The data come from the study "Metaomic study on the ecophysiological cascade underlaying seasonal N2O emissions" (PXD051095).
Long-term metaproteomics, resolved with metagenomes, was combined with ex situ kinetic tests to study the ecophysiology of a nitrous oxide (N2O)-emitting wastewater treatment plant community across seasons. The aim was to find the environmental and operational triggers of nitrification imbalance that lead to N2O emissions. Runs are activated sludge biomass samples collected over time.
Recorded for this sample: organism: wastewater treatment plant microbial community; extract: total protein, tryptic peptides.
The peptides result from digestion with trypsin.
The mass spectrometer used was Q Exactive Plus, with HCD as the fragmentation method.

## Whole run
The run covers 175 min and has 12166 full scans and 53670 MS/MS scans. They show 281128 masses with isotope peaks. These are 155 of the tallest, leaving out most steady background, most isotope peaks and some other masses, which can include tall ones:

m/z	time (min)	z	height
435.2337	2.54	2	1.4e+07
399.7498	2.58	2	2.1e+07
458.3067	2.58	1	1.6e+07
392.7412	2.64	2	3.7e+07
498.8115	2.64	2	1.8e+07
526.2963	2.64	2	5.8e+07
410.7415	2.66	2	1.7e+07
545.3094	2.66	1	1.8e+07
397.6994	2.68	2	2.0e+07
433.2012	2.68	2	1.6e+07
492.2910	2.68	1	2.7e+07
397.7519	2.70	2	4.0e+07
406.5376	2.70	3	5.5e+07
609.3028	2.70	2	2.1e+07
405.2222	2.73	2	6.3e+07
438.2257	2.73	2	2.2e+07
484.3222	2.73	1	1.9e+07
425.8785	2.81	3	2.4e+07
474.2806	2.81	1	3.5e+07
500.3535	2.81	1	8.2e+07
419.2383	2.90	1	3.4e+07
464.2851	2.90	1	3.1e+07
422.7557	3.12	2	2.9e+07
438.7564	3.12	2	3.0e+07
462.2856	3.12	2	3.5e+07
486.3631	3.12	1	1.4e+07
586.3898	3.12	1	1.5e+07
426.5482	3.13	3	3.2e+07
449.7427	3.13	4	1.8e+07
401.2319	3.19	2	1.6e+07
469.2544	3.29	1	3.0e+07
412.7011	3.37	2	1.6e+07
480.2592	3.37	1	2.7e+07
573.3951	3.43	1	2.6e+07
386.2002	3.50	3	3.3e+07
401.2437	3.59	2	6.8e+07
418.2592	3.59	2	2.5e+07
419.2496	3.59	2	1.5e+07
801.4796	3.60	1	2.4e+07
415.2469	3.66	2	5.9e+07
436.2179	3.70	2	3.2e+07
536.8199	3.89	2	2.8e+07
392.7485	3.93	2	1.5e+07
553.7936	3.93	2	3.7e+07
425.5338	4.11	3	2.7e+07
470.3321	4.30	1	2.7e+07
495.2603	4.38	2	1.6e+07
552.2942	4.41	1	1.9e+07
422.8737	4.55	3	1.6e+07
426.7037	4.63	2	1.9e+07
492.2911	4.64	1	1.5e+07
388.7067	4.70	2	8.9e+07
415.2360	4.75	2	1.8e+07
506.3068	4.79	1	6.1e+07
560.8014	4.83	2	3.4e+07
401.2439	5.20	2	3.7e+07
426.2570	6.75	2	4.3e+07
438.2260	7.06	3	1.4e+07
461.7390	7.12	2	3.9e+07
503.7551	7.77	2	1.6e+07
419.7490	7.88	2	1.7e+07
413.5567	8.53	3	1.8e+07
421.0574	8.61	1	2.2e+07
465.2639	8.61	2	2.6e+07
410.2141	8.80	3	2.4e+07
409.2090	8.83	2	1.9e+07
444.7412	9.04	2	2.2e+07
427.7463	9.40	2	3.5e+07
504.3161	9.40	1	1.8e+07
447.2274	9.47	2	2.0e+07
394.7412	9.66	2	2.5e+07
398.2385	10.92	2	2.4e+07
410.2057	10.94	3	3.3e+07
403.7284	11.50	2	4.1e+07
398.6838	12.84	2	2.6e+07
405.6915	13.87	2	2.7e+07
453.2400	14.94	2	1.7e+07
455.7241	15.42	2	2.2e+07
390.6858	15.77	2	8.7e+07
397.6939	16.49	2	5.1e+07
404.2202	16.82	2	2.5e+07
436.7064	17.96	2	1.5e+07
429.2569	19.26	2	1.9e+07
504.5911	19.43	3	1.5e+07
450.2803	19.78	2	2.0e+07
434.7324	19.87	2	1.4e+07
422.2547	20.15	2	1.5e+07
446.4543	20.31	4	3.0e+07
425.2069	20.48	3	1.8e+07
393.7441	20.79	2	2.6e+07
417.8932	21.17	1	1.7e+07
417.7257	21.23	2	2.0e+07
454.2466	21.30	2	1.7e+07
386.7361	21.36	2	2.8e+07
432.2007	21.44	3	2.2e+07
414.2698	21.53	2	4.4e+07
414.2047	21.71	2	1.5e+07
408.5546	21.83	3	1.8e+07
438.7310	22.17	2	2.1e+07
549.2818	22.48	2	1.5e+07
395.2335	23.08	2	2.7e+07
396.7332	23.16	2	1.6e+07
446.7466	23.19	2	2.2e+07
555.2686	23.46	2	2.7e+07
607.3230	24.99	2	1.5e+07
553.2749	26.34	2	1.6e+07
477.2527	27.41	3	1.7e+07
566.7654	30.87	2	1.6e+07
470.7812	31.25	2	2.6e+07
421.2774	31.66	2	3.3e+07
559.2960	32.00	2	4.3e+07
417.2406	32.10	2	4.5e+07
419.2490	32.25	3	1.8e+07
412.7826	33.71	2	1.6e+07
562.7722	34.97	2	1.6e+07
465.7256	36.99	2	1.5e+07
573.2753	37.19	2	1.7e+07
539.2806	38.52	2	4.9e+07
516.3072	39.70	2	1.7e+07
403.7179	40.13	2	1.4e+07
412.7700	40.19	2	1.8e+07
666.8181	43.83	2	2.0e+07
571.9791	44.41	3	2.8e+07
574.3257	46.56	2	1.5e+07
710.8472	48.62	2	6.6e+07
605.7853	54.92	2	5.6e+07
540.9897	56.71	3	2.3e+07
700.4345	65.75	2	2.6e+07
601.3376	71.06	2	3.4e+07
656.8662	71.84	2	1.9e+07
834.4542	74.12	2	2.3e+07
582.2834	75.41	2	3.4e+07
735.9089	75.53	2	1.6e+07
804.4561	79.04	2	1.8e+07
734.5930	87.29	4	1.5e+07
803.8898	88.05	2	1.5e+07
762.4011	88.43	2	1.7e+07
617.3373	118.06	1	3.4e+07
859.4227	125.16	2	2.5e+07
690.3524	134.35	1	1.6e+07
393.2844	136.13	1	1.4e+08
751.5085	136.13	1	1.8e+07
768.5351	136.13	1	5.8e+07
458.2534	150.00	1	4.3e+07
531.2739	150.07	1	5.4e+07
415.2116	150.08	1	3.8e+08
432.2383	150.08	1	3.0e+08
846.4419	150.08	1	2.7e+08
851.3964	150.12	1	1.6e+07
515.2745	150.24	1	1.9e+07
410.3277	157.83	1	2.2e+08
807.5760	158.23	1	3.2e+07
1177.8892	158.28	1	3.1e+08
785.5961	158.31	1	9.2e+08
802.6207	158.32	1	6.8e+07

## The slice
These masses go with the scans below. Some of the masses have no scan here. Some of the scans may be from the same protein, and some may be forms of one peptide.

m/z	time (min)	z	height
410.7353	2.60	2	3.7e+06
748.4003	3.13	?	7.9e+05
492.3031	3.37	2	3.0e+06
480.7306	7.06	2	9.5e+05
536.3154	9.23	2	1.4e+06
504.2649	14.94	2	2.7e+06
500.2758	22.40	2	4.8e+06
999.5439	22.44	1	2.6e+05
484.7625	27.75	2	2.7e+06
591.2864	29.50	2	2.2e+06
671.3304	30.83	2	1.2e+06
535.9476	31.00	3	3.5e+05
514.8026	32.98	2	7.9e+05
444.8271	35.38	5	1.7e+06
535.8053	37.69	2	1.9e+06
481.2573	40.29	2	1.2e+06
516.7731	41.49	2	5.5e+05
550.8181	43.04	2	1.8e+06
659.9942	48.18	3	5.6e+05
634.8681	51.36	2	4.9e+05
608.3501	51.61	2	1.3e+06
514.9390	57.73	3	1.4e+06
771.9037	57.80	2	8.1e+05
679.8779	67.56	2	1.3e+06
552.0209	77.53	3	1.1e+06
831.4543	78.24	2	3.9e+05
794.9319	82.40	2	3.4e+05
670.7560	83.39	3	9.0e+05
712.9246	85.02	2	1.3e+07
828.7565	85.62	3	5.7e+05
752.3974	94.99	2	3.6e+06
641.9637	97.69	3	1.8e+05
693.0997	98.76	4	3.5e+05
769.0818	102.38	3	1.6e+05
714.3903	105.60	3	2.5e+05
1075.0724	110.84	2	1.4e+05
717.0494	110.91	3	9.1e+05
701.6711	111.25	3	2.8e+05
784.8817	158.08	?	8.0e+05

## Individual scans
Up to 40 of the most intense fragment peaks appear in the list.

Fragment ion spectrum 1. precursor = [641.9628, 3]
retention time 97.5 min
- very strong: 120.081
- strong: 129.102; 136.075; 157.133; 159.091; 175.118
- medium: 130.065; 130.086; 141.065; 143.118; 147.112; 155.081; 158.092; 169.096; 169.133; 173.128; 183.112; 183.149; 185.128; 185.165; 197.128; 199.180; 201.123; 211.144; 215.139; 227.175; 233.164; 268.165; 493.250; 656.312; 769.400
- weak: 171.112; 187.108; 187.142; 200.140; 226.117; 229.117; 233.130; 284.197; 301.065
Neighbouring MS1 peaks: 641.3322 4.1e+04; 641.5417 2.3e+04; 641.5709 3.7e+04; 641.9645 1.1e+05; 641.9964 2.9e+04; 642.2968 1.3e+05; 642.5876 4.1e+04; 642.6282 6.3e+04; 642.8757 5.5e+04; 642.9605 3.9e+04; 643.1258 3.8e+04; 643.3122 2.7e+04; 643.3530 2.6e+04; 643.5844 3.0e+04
Peak annotations: nothing assigned
Call: unassigned

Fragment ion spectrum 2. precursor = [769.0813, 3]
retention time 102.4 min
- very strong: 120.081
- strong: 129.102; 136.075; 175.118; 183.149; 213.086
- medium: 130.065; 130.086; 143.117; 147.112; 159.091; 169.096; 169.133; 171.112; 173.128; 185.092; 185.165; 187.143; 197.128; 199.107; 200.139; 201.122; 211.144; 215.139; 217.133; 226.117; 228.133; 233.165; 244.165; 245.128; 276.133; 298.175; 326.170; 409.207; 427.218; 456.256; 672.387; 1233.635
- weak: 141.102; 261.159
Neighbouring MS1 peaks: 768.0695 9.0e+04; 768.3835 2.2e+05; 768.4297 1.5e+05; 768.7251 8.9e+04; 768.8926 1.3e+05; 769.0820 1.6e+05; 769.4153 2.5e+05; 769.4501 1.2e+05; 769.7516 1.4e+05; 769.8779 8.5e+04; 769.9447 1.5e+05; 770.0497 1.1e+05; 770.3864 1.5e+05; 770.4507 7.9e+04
Peak annotations: imm. F 120.081 | y1 175.118 | b4 456.256 | y11 1233.635
Call: RAIDKPFLMPIEDVFTISGR
Est. probability: 0.40
Protein: Elongation factor Tu (tufA, D8PCT7, Nitrospira defluvii), if the peptide is right

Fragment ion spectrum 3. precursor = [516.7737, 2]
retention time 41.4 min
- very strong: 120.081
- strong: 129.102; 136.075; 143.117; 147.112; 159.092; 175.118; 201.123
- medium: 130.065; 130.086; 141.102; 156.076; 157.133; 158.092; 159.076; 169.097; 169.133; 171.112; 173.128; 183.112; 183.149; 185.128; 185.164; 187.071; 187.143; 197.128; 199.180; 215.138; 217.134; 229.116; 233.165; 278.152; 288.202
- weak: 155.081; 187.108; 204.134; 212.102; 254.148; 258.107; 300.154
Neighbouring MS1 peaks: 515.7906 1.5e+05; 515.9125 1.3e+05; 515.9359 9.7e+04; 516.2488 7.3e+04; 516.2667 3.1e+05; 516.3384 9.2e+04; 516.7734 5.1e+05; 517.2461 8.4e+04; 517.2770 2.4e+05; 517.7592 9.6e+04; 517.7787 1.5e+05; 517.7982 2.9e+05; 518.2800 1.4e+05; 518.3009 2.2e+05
Peak annotations: y1-H2O 129.102 | y1-NH3 130.086 | a2 143.117 | y1 147.112 | b2 171.112 | y2 278.152
Call: VADAADLVMK
Est. probability: 0.45
Protein: Electron transfer flavoprotein subunit beta (CRU78_03515, A0A6A7RQ17, Candidatus Accumulibacter), if the peptide is right

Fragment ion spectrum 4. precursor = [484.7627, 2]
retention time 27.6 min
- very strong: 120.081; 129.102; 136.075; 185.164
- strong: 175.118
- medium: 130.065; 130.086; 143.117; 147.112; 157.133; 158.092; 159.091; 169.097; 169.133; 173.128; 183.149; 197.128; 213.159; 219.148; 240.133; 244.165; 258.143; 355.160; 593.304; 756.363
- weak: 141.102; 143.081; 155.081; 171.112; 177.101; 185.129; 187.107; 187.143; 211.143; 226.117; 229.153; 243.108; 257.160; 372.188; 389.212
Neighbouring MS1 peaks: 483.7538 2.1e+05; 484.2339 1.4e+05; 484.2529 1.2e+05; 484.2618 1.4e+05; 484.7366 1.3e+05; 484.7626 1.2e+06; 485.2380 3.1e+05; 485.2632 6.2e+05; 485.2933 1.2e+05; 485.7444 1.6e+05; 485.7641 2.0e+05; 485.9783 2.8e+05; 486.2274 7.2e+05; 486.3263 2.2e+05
Peak annotations: imm. F 120.081 | y1-H2O 129.102 | y1-NH3 130.086 | imm. Y 136.075 | y1 147.112 | a2 185.164 | b2 213.159 | internal NQ 243.108 | y2-H2O 257.160 | y2-NH3 258.143 | y3-NH3 372.188 | y3 389.212 | y5 593.304 | y6 756.363
Call: IVYGFNQK
Est. probability: 0.80
Protein: Urease subunit beta (ureB, A0A1H5U3Z9, Nitrosomonas ureae), if the peptide is right

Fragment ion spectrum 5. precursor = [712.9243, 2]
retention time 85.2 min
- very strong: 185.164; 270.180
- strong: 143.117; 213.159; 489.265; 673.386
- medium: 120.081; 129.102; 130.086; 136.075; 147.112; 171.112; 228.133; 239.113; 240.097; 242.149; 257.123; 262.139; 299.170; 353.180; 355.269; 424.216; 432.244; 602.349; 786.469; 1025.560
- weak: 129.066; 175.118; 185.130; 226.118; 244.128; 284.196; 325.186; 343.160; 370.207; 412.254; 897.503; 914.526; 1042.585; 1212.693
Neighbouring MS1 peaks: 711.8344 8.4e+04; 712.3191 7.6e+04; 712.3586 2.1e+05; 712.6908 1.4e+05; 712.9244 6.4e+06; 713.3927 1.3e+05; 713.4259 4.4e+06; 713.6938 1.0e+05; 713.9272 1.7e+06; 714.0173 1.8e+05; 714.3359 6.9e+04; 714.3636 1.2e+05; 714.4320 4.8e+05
Peak annotations: y1-H2O 129.102 | y1-NH3 130.086 | internal LG-CO 143.117 | y1 147.112 | internal LG 171.112 | internal IA 185.130 | a2 185.164 | b2 213.159 | internal IGG 228.133 | internal IQ 242.149 | y2-H2O 244.128 | internal QQ 257.123 | y2 262.139 | b3 270.180 | internal LGI 284.196 | internal GIQ 299.170 | internal GGLD 343.160 | internal IQQ 370.207 | internal LGIQ 412.254 | y4 432.244 | y5 489.265 | y6 602.349 | y7 673.386 | y8 786.469 | y9-NH3 897.503 | y9 914.526 | y10-NH3 1025.560 | y10 1042.585 | y12 1212.693
Call: VLGIQQIAIGGLDK
Est. probability: 0.75

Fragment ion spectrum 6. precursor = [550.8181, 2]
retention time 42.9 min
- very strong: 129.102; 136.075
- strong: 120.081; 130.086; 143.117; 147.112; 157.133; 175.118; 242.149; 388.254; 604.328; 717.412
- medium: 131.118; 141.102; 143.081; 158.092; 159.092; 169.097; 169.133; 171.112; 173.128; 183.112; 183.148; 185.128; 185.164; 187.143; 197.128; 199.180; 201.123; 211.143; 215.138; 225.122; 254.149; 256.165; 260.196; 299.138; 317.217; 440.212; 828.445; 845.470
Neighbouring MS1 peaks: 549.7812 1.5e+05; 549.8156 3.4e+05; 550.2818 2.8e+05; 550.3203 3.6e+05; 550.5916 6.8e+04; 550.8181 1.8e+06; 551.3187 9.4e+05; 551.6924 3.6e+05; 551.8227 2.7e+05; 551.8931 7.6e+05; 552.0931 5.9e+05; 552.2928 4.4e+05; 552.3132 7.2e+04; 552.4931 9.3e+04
Peak annotations: y1-H2O 129.102 | y1-NH3 130.086 | b2 143.081 | y1 147.112 | internal AGL 242.149 | b3 256.165 | y2 260.196 | y3 317.217 | y4 388.254 | y6 604.328 | y7 717.412 | y8-NH3 828.445 | y8 845.470
Call: AAIQLSEAGLK
Est. probability: 0.85
Close rivals: AALQLSEAGLK (prob. 0.15)
Protein: Succinate dehydrogenase flavoprotein subunit (ACCUM_3366, A0A5S4F8V9, Candidatus Accumulibacter)

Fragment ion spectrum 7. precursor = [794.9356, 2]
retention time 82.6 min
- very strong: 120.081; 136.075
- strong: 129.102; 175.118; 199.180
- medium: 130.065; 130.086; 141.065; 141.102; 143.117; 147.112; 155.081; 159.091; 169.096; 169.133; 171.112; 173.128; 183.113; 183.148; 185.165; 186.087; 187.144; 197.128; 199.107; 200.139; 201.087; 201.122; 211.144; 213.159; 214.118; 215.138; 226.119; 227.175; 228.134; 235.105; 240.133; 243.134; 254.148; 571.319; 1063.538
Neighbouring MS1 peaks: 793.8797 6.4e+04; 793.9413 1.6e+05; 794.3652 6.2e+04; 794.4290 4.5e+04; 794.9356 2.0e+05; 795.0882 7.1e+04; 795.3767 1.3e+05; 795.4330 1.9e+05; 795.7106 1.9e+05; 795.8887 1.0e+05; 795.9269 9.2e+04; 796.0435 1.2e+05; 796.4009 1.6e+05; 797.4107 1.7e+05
Peak annotations: imm. Y 136.075 | y1 175.118 | a2 199.180 | b2 227.175 | y5 571.319 | y9 1063.538
Call: LLEAVDTYIPTPTR
Est. probability: 0.30
Protein: Elongation factor Tu (tufA, D8PCT7, Nitrospira defluvii), if the peptide is right

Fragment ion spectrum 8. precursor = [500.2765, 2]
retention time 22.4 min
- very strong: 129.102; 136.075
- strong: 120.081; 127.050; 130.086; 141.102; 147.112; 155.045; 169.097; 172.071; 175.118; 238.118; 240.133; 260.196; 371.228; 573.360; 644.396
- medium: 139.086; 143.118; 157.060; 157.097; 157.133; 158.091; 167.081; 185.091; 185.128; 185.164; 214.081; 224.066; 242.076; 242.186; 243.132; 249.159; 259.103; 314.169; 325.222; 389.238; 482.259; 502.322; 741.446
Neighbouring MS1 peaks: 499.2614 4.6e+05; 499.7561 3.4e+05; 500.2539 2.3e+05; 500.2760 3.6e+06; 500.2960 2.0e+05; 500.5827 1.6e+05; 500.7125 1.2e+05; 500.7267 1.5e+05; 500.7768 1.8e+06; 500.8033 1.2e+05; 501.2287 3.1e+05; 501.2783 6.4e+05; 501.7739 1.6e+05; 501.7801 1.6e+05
Peak annotations: y1-H2O 129.102 | y1-NH3 130.086 | y1 147.112 | b2-NH3 155.045 | b2 172.071 | internal PAA 240.133 | b3-NH3 242.076 | y2-H2O 242.186 | b3 259.103 | y2 260.196 | internal AIE 314.169 | y7 2+ 371.228 | y3 389.238 | internal PAAIE 482.259 | y4 502.322 | y5 573.360 | y6 644.396 | y7 741.446
Call: GNSPAAIELK
Est. probability: 0.99
Protein: Hydroxylamine oxidoreductase (SAMN05216334_1554, A0A1H5YFG4, Nitrosomonas ureae)

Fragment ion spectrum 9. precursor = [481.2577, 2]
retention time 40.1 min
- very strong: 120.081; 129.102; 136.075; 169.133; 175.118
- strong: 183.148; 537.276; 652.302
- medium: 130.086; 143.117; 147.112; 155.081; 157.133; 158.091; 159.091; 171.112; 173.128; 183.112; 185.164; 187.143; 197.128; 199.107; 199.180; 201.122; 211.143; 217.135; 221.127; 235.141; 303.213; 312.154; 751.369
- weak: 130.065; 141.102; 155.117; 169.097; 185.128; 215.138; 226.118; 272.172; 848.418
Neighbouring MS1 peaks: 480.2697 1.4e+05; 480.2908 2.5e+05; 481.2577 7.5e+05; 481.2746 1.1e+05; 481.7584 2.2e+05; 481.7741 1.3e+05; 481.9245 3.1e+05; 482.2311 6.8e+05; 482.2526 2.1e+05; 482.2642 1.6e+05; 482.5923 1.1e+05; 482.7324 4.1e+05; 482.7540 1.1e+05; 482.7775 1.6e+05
Peak annotations: imm. F 120.081 | y1-NH3 158.091 | y1 175.118 | a2 183.148 | b2 211.143 | internal PVD 312.154 | y4 537.276 | y5 652.302 | y6 751.369 | y7 848.418
Call: LPVDFTNR
Est. probability: 0.99
Protein: Fumarate hydratase class I (CRU78_03275, A0A6A7RPX5, Candidatus Accumulibacter)

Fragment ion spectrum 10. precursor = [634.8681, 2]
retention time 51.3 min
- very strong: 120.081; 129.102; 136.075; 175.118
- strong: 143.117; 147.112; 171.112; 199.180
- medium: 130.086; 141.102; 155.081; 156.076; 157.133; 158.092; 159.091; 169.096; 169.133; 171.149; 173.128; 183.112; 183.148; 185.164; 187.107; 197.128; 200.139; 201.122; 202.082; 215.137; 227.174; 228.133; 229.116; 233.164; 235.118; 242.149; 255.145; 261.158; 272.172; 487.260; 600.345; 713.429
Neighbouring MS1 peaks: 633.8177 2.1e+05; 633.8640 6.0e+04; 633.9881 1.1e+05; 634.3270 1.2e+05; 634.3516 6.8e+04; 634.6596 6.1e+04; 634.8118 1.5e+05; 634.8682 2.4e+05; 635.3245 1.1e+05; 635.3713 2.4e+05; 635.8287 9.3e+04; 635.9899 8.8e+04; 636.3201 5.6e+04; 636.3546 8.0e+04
Peak annotations: a2 143.117 | y1-NH3 158.092 | b2 171.112 | y1 175.118 | b3 242.149 | y2-NH3 255.145 | y2 272.172 | y4 487.260 | y5 600.345 | y6 713.429
Call: IGASNLLITNPR
Est. probability: 0.99
Protein: Long-chain-fatty-acid--CoA ligase (ACCUM_1982, A0A5S4F304, Candidatus Accumulibacter)

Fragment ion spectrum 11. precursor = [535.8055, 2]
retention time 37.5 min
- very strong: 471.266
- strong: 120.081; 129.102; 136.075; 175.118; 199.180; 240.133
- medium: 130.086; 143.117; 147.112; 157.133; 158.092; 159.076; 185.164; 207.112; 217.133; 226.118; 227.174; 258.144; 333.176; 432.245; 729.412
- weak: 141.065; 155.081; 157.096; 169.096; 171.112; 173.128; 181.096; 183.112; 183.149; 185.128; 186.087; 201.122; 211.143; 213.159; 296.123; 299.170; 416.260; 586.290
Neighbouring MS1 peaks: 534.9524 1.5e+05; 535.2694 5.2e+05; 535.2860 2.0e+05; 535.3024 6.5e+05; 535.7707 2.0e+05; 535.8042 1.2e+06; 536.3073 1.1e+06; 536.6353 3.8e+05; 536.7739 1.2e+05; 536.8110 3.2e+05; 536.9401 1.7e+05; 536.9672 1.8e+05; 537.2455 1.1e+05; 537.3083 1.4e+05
Peak annotations: b2-H2O 141.065 | y1-NH3 158.092 | b2 159.076 | y1 175.118 | internal PAG 226.118 | b3-H2O 240.133 | b3 258.144 | y5 471.266 | y6 586.290
Call: ASVLLDPAGAR selected as M+1
Est. probability: 0.99
Protein: Fumarate hydratase class I (CRU78_03275, A0A6A7RPX5, Candidatus Accumulibacter)

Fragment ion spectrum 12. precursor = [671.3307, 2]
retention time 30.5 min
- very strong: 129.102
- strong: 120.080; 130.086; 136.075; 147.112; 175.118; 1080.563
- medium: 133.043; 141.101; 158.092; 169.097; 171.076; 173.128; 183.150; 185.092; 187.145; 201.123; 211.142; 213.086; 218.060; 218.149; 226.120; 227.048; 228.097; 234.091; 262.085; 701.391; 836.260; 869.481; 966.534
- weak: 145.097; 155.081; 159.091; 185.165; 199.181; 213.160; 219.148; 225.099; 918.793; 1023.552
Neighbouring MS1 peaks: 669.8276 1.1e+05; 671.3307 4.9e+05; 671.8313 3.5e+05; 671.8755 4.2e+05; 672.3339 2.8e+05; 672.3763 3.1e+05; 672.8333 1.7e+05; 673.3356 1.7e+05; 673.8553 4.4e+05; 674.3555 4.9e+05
Peak annotations: imm. C(cam) 133.043 | y1-NH3 158.092 | y1 175.118 | internal PAG 226.120 | a2 234.091 | b2 262.085 | y6 701.391 | y8 869.481 | y9 966.534 | y10 1023.552
Call: TC(cam)GGPPAGIQVER
Est. probability: 0.95
Protein: Ribulose bisphosphate carboxylase large chain (cbbL, A0A285BXG8, Nitrosomonas ureae)

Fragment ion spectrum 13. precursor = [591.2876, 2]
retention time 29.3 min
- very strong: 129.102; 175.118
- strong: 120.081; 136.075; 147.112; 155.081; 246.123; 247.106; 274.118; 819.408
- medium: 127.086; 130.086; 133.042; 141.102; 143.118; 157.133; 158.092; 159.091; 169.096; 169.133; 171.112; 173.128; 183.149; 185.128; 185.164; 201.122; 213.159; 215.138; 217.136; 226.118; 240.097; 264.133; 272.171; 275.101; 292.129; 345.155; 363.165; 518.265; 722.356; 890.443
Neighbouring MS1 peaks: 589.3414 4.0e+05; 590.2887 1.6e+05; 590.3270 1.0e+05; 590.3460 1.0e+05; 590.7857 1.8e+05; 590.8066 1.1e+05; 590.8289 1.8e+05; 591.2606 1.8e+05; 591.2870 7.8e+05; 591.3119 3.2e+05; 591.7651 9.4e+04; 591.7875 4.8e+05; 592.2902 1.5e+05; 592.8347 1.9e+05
Peak annotations: imm. F 120.081 | internal PG-CO 127.086 | imm. Y 136.075 | internal AP-CO 141.102 | internal PG 155.081 | y1-NH3 158.092 | internal AP 169.096 | y1 175.118 | internal APG 226.118 | a2 264.133 | b2-H2O 274.118 | b2-NH3 275.101 | b2 292.129 | b3-H2O 345.155 | b3 363.165 | y5 518.265 | y7 722.356 | y8 819.408 | y9 890.443
Call: QYAPGFNASAR
Est. probability: 0.99
Protein: Porin (CRU78_04430, A0A6A7RR07, Candidatus Accumulibacter)

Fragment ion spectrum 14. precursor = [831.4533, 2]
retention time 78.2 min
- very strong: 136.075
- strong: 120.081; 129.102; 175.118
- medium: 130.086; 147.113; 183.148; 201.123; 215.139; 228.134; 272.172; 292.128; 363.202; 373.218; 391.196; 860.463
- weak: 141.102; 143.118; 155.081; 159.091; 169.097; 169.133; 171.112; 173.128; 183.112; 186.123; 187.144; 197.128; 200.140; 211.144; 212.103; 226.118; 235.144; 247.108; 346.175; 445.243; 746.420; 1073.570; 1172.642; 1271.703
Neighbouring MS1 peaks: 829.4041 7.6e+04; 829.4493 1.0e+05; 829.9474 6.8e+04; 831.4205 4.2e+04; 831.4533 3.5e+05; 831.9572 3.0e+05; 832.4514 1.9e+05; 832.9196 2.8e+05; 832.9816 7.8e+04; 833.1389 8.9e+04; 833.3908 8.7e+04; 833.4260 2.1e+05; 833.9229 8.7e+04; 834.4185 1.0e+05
Peak annotations: imm. Y 136.075 | y1 175.118 | internal PL-CO 183.148 | internal PL 211.144 | internal NP 212.103 | y2 272.172 | b3 292.128 | a4 363.202 | y3 373.218 | b4 391.196 | y6 746.420 | y7 860.463 | y9 1073.570 | y10 1172.642 | y11 1271.703
Call: AGYVVVNVNPLYTPR
Est. probability: 0.99
Protein: Long-chain-fatty-acid--CoA ligase (ACCUM_1982, A0A5S4F304, Candidatus Accumulibacter)

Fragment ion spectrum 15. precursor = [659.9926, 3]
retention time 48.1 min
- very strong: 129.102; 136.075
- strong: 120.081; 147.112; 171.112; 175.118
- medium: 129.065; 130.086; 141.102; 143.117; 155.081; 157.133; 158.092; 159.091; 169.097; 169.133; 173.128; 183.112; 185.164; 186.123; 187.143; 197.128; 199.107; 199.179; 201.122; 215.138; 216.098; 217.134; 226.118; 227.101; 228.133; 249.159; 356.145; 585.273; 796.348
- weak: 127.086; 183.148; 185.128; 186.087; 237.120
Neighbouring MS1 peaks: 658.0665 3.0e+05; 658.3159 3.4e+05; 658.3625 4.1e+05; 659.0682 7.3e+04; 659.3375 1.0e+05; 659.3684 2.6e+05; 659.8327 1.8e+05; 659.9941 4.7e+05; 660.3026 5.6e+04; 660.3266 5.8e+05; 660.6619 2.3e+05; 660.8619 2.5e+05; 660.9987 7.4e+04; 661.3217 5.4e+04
Peak annotations: y1-H2O 129.102 | y1-NH3 130.086 | imm. Y 136.075 | y1 147.112 | b2-NH3 169.097 | b2 186.123 | internal PEE 356.145 | y6 796.348
Call: KGHYLNVTAPTPEEMYK
Est. probability: 0.60
Protein: Ribulose bisphosphate carboxylase large chain (cbbL, A0A285BXG8, Nitrosomonas ureae), if the peptide is right

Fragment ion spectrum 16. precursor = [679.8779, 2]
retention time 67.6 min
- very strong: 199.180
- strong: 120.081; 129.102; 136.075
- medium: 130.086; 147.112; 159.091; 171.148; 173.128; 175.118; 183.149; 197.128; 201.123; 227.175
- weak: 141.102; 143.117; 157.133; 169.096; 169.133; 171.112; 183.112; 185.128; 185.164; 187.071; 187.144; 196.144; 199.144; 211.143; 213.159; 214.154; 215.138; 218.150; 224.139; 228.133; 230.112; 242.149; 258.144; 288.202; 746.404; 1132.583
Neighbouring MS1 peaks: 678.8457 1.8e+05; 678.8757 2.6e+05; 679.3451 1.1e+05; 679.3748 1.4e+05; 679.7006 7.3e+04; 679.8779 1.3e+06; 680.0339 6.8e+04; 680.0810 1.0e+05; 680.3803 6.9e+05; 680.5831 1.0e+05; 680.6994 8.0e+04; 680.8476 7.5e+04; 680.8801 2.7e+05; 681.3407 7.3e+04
Peak annotations: y1-H2O 129.102 | y1-NH3 130.086 | y1 147.112 | a2 199.180 | b2 227.175 | y2-H2O 258.144 | y6 746.404 | y10 1132.583
Call: LIADSITQQLEK
Est. probability: 0.75
Protein: Small ribosomal subunit protein uS3 (rpsC, A0ABX1TXF7, Candidatus Accumulibacter), if the peptide is right

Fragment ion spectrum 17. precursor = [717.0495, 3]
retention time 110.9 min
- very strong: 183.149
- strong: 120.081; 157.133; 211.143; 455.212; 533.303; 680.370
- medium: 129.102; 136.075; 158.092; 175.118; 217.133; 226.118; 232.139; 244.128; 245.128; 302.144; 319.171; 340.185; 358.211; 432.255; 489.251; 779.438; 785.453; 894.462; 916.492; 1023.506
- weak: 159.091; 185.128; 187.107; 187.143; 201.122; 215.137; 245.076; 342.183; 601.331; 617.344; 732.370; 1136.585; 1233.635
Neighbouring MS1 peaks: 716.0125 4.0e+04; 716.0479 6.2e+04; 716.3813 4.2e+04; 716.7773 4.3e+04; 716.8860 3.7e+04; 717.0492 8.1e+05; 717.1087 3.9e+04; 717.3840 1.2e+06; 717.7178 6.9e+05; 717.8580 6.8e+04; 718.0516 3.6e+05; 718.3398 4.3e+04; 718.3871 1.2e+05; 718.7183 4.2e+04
Peak annotations: imm. F 120.081 | a2 157.133 | y1-NH3 158.092 | y1 175.118 | internal PI-CO 183.149 | b2 185.128 | internal TI-CO 187.143 | internal IS 201.122 | internal PI 211.143 | internal TI 215.137 | internal PF-CO 217.133 | y2 232.139 | internal DK 244.128 | internal ED 245.076 | internal PF 245.128 | y3-NH3 302.144 | y3 319.171 | internal PIE 340.185 | internal LMP 342.183 | internal PFL 358.211 | y4 432.255 | internal PIED 455.212 | internal PFLM 489.251 | y5 533.303 | y6 680.370 | y7 779.438 | b7 785.453 | y8 894.462 | b8 916.492 | y9 1023.506 | y10 1136.585 | y11 1233.635
Call: AIDKPFLMPIEDVFTISGR
Est. probability: 0.99
Protein: Elongation factor Tu (tufA, D8PCT7, Nitrospira defluvii)

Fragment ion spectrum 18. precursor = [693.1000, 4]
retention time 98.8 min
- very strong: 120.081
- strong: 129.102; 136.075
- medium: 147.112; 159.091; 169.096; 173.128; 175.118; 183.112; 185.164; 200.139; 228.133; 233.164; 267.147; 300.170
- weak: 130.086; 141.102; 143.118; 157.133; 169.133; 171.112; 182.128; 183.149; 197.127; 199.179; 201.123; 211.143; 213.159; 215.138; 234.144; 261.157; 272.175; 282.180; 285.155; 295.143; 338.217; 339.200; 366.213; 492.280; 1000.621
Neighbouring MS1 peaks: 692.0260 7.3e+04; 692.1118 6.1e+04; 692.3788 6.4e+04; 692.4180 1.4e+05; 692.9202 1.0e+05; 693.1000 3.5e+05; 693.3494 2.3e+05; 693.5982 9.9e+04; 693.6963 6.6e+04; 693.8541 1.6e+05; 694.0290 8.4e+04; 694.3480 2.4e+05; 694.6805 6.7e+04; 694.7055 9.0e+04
Peak annotations: nothing assigned
Call: unassigned

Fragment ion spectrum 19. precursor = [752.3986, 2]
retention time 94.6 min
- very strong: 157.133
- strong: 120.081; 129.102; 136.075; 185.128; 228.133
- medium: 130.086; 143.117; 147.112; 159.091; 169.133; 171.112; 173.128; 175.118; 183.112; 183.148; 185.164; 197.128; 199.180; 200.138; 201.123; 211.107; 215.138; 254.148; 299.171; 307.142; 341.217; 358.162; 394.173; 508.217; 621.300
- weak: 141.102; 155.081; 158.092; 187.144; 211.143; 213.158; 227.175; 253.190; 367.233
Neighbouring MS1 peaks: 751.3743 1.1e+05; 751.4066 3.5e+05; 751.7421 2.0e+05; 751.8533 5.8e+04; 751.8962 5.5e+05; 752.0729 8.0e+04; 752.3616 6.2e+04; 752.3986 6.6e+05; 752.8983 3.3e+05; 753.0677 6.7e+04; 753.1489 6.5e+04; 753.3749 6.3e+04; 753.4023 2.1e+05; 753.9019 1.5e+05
Peak annotations: y1-H2O 129.102 | y1-NH3 130.086 | y1 147.112 | a2 157.133 | b2 185.128 | y2 307.142 | internal IIN 341.217 | internal LDE 358.162 | y3 394.173 | y4 508.217 | y5 621.300
Call: AIINLDEIINSC(cam)K selected as M+1
Est. probability: 0.98
Protein: Phosphate transport regulator (AW09_003724, A0A080LS66, Candidatus Accumulibacter)

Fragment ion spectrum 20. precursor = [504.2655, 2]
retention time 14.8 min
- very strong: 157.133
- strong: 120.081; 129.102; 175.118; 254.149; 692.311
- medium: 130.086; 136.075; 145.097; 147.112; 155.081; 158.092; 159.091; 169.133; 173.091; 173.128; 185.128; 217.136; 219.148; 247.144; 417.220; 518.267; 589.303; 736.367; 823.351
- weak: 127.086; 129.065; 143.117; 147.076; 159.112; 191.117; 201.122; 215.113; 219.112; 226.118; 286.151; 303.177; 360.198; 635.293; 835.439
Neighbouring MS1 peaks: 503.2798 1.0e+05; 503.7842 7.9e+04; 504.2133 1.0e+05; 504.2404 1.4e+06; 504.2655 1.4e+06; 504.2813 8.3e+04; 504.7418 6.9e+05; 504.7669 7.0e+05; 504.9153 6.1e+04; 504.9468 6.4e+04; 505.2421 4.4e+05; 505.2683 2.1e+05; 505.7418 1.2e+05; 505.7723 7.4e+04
Peak annotations: imm. F 120.081 | internal GA 129.065 | a2 145.097 | b2-H2O 155.081 | y1-NH3 158.092 | b2 173.091 | internal TV-CO 173.128 | y1 175.118 | internal FA-CO 191.117 | internal TV 201.122 | y2-NH3 215.113 | internal FA 219.112 | internal VF-CO 219.148 | internal VF 247.144 | b3-H2O 254.149 | y3-NH3 286.151 | y3 303.177 | y4 360.198 | y5 417.220 | y6 518.267 | y7 589.303 | y8 736.367 | y9 835.439
Call: ATVFATGGAGR
Est. probability: 0.99
Protein: Succinate dehydrogenase flavoprotein subunit (ACCUM_3366, A0A5S4F8V9, Candidatus Accumulibacter)

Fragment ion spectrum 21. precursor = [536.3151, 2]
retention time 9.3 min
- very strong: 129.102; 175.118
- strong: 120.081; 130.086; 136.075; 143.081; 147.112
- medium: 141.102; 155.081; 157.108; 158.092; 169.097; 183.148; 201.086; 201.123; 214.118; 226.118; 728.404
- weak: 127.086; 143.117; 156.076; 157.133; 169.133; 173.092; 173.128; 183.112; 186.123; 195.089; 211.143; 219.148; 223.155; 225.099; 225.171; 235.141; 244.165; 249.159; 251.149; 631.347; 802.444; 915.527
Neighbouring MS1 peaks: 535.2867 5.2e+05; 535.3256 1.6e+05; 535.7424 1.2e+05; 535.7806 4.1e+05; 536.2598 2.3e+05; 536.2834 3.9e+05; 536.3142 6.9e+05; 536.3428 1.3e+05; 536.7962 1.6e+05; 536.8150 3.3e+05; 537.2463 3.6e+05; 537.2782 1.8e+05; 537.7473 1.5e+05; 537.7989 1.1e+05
Peak annotations: y1-H2O 157.108 | y1-NH3 158.092 | y1 175.118 | y7 802.444 | y8 915.527
Call: RLIEQGSLR
Est. probability: 0.80
Protein: Ammonia monooxygenase subunit A (SAMN06296273_0178, A0A285C1U6, Nitrosomonas ureae), if the peptide is right

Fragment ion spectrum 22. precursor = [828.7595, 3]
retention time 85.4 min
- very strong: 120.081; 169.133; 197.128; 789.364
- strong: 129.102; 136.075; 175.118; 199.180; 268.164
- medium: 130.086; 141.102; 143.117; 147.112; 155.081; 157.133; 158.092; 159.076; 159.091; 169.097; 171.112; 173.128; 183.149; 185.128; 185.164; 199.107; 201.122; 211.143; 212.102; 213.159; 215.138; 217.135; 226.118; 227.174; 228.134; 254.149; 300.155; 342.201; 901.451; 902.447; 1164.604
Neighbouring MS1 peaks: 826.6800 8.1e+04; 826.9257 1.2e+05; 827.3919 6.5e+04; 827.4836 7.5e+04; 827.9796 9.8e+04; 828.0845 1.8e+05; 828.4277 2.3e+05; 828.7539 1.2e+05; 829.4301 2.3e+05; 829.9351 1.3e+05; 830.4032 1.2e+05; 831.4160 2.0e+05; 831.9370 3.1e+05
Peak annotations: imm. Y 136.075 | y1-NH3 158.092 | y1 175.118 | a2 199.180 | b2 227.174 | internal PVA 268.164 | b3 342.201 | y7 789.364 | y8 902.447 | b11-H2O 1164.604
Call: ILDYPTHAASLPVAMIPNC(cam)AATR selected as M+2
Est. probability: 0.60
Protein: Fumarate hydratase class I (CRU78_03275, A0A6A7RPX5, Candidatus Accumulibacter), if the peptide is right

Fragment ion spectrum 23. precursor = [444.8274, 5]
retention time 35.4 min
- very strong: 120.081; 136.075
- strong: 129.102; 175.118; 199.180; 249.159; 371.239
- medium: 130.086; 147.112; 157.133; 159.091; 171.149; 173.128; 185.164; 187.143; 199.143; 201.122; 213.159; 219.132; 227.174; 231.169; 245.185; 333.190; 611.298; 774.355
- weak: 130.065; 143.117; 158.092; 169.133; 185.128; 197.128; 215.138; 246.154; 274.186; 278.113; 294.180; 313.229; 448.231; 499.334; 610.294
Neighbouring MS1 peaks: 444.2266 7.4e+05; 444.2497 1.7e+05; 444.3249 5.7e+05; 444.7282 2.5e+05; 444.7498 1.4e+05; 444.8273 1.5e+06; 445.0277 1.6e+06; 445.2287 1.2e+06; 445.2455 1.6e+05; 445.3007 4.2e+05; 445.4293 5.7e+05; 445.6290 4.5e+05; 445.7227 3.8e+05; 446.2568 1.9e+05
Peak annotations: imm. F 120.081 | imm. Y 136.075 | y1-NH3 158.092 | internal PV-CO 169.133 | y1 175.118 | internal PV 197.128 | a2 249.159 | y2 274.186 | y3 371.239 | internal YQR 448.231 | y4 499.334
Call: IYQRPFGGHMSNFGEKPVR
Est. probability: 0.60
Protein: Succinate dehydrogenase flavoprotein subunit (ACCUM_3366, A0A5S4F8V9, Candidatus Accumulibacter), if the peptide is right

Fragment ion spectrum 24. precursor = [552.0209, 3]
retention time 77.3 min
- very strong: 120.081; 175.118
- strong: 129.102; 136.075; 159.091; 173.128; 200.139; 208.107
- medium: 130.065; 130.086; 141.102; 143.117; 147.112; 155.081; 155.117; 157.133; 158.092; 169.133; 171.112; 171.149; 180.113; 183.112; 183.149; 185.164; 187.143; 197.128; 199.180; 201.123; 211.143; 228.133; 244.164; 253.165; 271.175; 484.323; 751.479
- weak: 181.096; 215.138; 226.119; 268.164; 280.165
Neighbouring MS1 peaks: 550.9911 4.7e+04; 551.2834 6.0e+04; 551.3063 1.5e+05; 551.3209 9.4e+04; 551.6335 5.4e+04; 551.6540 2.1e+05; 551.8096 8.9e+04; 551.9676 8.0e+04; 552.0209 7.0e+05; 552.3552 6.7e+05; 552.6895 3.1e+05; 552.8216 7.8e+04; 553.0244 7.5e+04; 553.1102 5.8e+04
Peak annotations: y1-NH3 158.092 | y1 175.118 | b2-H2O 208.107 | b2 226.119 | internal LPG 268.164 | y2-NH3 271.175 | y4 484.323 | y7 751.479
Call: QPVVLRPLPGLPVIR
Est. probability: 0.90
Protein: Succinate dehydrogenase iron-sulfur subunit (ACCUM_3367, A0A5S4EP79, Candidatus Accumulibacter)

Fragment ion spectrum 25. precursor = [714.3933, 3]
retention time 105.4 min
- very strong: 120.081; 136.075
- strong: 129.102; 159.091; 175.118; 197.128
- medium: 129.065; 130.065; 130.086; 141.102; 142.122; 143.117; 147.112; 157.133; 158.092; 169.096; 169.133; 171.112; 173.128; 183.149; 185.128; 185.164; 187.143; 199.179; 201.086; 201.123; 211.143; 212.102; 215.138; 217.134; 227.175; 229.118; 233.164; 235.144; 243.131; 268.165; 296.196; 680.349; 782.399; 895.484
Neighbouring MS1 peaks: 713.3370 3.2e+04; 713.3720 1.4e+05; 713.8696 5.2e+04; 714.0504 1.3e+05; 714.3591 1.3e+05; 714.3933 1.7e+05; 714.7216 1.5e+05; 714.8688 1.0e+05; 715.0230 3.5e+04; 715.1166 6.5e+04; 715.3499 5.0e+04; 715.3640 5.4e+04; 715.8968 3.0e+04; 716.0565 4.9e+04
Peak annotations: y1-H2O 129.102 | y1-NH3 130.086 | y1 147.112 | b3-H2O 2+ 169.096 | b7 782.399 | b8 895.484
Call: KPEIDAQLIADSITQQLEK selected as M+1
Est. probability: 0.30
Close rivals: KPELDAQLIADSITQQLEK selected as M+1 (prob. 0.30)
Protein: Small ribosomal subunit protein uS3 (rpsC, A0ABX1TXF7, Candidatus Accumulibacter), if the peptide is right

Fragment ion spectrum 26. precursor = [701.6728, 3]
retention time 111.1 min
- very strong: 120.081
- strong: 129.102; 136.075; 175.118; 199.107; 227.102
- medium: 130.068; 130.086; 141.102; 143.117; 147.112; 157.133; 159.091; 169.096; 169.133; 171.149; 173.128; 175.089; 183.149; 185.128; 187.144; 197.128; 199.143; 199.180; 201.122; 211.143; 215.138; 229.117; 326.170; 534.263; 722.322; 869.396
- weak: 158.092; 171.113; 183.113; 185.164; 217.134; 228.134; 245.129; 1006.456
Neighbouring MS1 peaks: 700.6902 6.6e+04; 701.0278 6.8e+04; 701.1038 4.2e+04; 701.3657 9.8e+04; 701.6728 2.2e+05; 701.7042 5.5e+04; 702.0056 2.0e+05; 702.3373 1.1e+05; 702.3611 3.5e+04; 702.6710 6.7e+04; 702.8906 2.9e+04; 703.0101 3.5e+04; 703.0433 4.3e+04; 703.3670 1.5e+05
Peak annotations: imm. F 120.081 | y1-NH3 158.092 | a2 175.089 | y1 175.118 | internal PEV 326.170 | y4 534.263 | y6 722.322 | y7 869.396 | y8 1006.456
Call: MAPEVVVELEHFGMPFDR
Est. probability: 0.90
Protein: Succinate dehydrogenase flavoprotein subunit (ACCUM_3366, A0A5S4F8V9, Candidatus Accumulibacter)

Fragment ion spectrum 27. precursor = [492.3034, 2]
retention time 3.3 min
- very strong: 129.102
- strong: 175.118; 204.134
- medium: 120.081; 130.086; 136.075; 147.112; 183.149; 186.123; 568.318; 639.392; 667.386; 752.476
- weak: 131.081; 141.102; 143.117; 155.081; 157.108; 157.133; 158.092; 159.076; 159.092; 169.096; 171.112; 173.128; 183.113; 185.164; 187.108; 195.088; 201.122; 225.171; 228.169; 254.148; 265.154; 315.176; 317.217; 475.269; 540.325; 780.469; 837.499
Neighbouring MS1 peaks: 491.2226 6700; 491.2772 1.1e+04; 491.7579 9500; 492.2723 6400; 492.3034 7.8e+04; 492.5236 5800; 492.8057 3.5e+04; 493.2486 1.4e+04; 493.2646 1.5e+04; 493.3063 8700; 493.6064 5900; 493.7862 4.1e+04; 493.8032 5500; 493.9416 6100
Peak annotations: y1-H2O 129.102 | y1-NH3 130.086 | a2 131.081 | y1 147.112 | b2 159.076 | y2-H2O 186.123 | y2-NH3 187.108 | y2 204.134 | internal PGV 254.148 | b3 315.176 | y3 317.217 | a6 540.325 | b6 568.318 | a7 639.392 | b7 667.386 | a8 752.476 | b8 780.469 | b9 837.499
Call: SARPGVVIGK
Est. probability: 0.99
Protein: Small ribosomal subunit protein uS3 (rpsC, A0ABX1TXF7, Candidatus Accumulibacter)

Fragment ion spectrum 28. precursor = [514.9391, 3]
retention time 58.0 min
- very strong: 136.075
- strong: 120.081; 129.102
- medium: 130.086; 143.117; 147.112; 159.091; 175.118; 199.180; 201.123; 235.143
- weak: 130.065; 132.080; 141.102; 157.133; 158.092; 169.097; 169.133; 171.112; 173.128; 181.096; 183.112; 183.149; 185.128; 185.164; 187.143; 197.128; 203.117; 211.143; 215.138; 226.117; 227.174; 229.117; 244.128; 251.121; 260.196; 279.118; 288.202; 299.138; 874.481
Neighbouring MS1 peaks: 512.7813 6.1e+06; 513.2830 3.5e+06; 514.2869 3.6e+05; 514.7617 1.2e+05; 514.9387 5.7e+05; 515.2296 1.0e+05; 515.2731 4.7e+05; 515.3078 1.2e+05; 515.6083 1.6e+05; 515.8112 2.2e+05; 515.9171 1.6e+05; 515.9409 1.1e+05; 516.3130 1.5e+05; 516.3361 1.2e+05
Peak annotations: y1-H2O 129.102 | y1-NH3 130.086 | imm. Y 136.075 | y1 147.112 | y3 2+ 187.143 | a2 235.143 | y2 260.196 | y8 874.481
Call: VYYDKDADLSLIK
Est. probability: 0.90
Protein: Ketol-acid reductoisomerase (NADP(+)) (ilvC, A0A1H5TSF5, Nitrosomonas ureae)

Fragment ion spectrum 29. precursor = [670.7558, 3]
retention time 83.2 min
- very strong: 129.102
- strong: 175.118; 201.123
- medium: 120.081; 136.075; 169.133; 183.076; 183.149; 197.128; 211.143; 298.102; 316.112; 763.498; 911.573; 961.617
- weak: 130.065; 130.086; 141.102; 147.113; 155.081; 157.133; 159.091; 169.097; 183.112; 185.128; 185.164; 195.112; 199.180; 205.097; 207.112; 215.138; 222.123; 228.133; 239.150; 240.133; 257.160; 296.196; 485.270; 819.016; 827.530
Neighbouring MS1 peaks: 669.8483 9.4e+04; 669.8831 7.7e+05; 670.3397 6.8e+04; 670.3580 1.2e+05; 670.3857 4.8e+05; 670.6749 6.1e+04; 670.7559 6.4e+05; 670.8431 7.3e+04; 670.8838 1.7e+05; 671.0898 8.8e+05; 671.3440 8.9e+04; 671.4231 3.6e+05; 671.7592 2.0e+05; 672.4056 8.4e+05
Peak annotations: y1 175.118 | a2 201.123 | internal PVV 296.196 | b4 485.270 | y14 2+ 763.498 | y15-NH3 2+ 819.016 | y15 2+ 827.530 | y9 961.617
Call: DLKQPVVLRPLPGLPVIR
Est. probability: 0.60
Protein: Succinate dehydrogenase iron-sulfur subunit (ACCUM_3367, A0A5S4EP79, Candidatus Accumulibacter), if the peptide is right

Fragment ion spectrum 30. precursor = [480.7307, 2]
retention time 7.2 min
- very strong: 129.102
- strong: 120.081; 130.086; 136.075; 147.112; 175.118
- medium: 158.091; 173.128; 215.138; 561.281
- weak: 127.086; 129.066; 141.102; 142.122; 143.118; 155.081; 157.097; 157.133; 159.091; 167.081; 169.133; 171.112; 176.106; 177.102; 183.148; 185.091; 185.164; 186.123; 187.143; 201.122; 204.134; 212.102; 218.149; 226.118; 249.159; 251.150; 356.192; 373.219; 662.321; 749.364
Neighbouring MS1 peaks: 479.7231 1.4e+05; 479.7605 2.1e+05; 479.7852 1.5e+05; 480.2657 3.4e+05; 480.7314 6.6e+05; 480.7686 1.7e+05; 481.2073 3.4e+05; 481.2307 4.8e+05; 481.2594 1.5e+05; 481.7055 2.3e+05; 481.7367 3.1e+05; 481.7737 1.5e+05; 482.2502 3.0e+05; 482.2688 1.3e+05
Peak annotations: y1-NH3 158.091 | y1 175.118 | b3 212.102 | y3-NH3 356.192 | y3 373.219 | y5 561.281 | y6 662.321 | y7 749.364
Call: GGPSTGMPTR
Est. probability: 0.85
Protein: 2-oxoacid:acceptor oxidoreductase subunit alpha (E4Q23_15595, A0ABX1U1S9, Candidatus Accumulibacter)

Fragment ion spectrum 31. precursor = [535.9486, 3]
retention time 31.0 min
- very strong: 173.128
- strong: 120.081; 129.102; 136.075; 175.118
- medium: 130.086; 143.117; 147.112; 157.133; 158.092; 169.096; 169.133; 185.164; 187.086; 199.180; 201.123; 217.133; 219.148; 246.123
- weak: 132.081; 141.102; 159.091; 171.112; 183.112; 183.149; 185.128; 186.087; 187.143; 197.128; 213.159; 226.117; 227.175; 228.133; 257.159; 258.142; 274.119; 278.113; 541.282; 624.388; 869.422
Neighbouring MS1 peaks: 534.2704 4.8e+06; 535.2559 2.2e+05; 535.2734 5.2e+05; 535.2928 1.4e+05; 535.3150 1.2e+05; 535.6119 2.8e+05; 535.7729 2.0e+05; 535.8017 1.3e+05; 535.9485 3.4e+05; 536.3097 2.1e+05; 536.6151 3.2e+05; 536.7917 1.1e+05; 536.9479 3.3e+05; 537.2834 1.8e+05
Peak annotations: nothing assigned
Call: none found

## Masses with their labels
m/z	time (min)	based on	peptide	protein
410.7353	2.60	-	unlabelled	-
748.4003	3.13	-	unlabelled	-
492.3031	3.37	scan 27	SARPGVVIGK	rpsC
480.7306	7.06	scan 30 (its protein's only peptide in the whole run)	GGPSTGMPTR	2-oxoacid:acceptor oxidoreductase subunit alpha (A0ABX1U1S9) (rests on one peptide)
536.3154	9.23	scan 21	RLIEQGSLR (uncertain)	Ammonia monooxygenase subunit A (A0A285C1U6), if the peptide is right
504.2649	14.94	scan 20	ATVFATGGAGR	Succinate dehydrogenase flavoprotein subunit (A0A5S4F8V9)
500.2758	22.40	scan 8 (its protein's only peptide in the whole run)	GNSPAAIELK	Hydroxylamine oxidoreductase (A0A1H5YFG4) (rests on one peptide)
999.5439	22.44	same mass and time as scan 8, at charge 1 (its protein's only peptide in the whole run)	GNSPAAIELK	Hydroxylamine oxidoreductase (A0A1H5YFG4) (rests on one peptide)
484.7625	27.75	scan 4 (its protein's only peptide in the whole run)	IVYGFNQK (uncertain)	ureB, if the peptide is right (rests on one peptide)
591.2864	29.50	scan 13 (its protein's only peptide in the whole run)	QYAPGFNASAR	Porin (A0A6A7RR07) (rests on one peptide)
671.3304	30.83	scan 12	TC(cam)GGPPAGIQVER	cbbL
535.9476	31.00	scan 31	unlabelled	-
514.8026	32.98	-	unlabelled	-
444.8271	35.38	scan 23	IYQRPFGGHMSNFGEKPVR (uncertain)	Succinate dehydrogenase flavoprotein subunit (A0A5S4F8V9), if the peptide is right
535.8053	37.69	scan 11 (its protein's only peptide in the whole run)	ASVLLDPAGAR selected as M+1	Fumarate hydratase class I (A0A6A7RPX5) (rests on one peptide)
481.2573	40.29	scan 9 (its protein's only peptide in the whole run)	LPVDFTNR	Fumarate hydratase class I (A0A6A7RPX5) (rests on one peptide)
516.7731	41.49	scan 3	VADAADLVMK (only a guess)	Electron transfer flavoprotein subunit beta (A0A6A7RQ17), if the peptide is right
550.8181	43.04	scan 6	AAIQLSEAGLK	Succinate dehydrogenase flavoprotein subunit (A0A5S4F8V9)
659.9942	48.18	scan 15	KGHYLNVTAPTPEEMYK (uncertain)	cbbL, if the peptide is right
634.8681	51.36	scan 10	IGASNLLITNPR	Long-chain-fatty-acid--CoA ligase (A0A5S4F304)
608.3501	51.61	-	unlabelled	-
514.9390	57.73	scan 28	VYYDKDADLSLIK	ilvC
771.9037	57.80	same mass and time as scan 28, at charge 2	VYYDKDADLSLIK	ilvC
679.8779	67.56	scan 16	LIADSITQQLEK (uncertain)	rpsC, if the peptide is right
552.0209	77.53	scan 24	QPVVLRPLPGLPVIR	Succinate dehydrogenase iron-sulfur subunit (A0A5S4EP79)
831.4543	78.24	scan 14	AGYVVVNVNPLYTPR	Long-chain-fatty-acid--CoA ligase (A0A5S4F304)
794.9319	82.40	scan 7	LLEAVDTYIPTPTR (only a guess)	tufA, if the peptide is right
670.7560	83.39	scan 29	DLKQPVVLRPLPGLPVIR (uncertain)	Succinate dehydrogenase iron-sulfur subunit (A0A5S4EP79), if the peptide is right
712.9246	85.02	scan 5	VLGIQQIAIGGLDK (uncertain)	-
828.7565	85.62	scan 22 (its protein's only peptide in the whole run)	ILDYPTHAASLPVAMIPNC(cam)AATR selected as M+2 (uncertain)	Fumarate hydratase class I (A0A6A7RPX5), if the peptide is right (rests on one peptide)
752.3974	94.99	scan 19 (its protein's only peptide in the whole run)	AIINLDEIINSC(cam)K selected as M+1	Phosphate transport regulator (A0A080LS66) (rests on one peptide)
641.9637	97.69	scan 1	unlabelled	-
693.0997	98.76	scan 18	unlabelled	-
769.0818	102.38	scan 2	RAIDKPFLMPIEDVFTISGR (only a guess)	tufA, if the peptide is right
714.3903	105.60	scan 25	KPEIDAQLIADSITQQLEK selected as M+1 (only a guess)	rpsC, if the peptide is right
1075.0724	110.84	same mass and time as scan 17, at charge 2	AIDKPFLMPIEDVFTISGR	tufA
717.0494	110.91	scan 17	AIDKPFLMPIEDVFTISGR	tufA
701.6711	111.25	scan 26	MAPEVVVELEHFGMPFDR	Succinate dehydrogenase flavoprotein subunit (A0A5S4F8V9)
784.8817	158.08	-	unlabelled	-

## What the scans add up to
- Scans 6, 20 and 26: 3 peptides of Succinate dehydrogenase flavoprotein subunit (ACCUM_3366, A0A5S4F8V9, Candidatus Accumulibacter). These scans cover residues 25-35, 94-111 and 200-210 of its 594 residues. Scan 23 may belong here too.
- Scans 9 and 11: 2 peptides of Fumarate hydratase class I (CRU78_03275, A0A6A7RPX5, Candidatus Accumulibacter). These scans cover residues 111-121 and 363-370 of its 506 residues. Scan 22 may belong here too.
- Scans 10 and 14: 2 peptides of Long-chain-fatty-acid--CoA ligase (ACCUM_1982, A0A5S4F304, Candidatus Accumulibacter). These scans cover residues 97-111 and 275-286 of its 558 residues.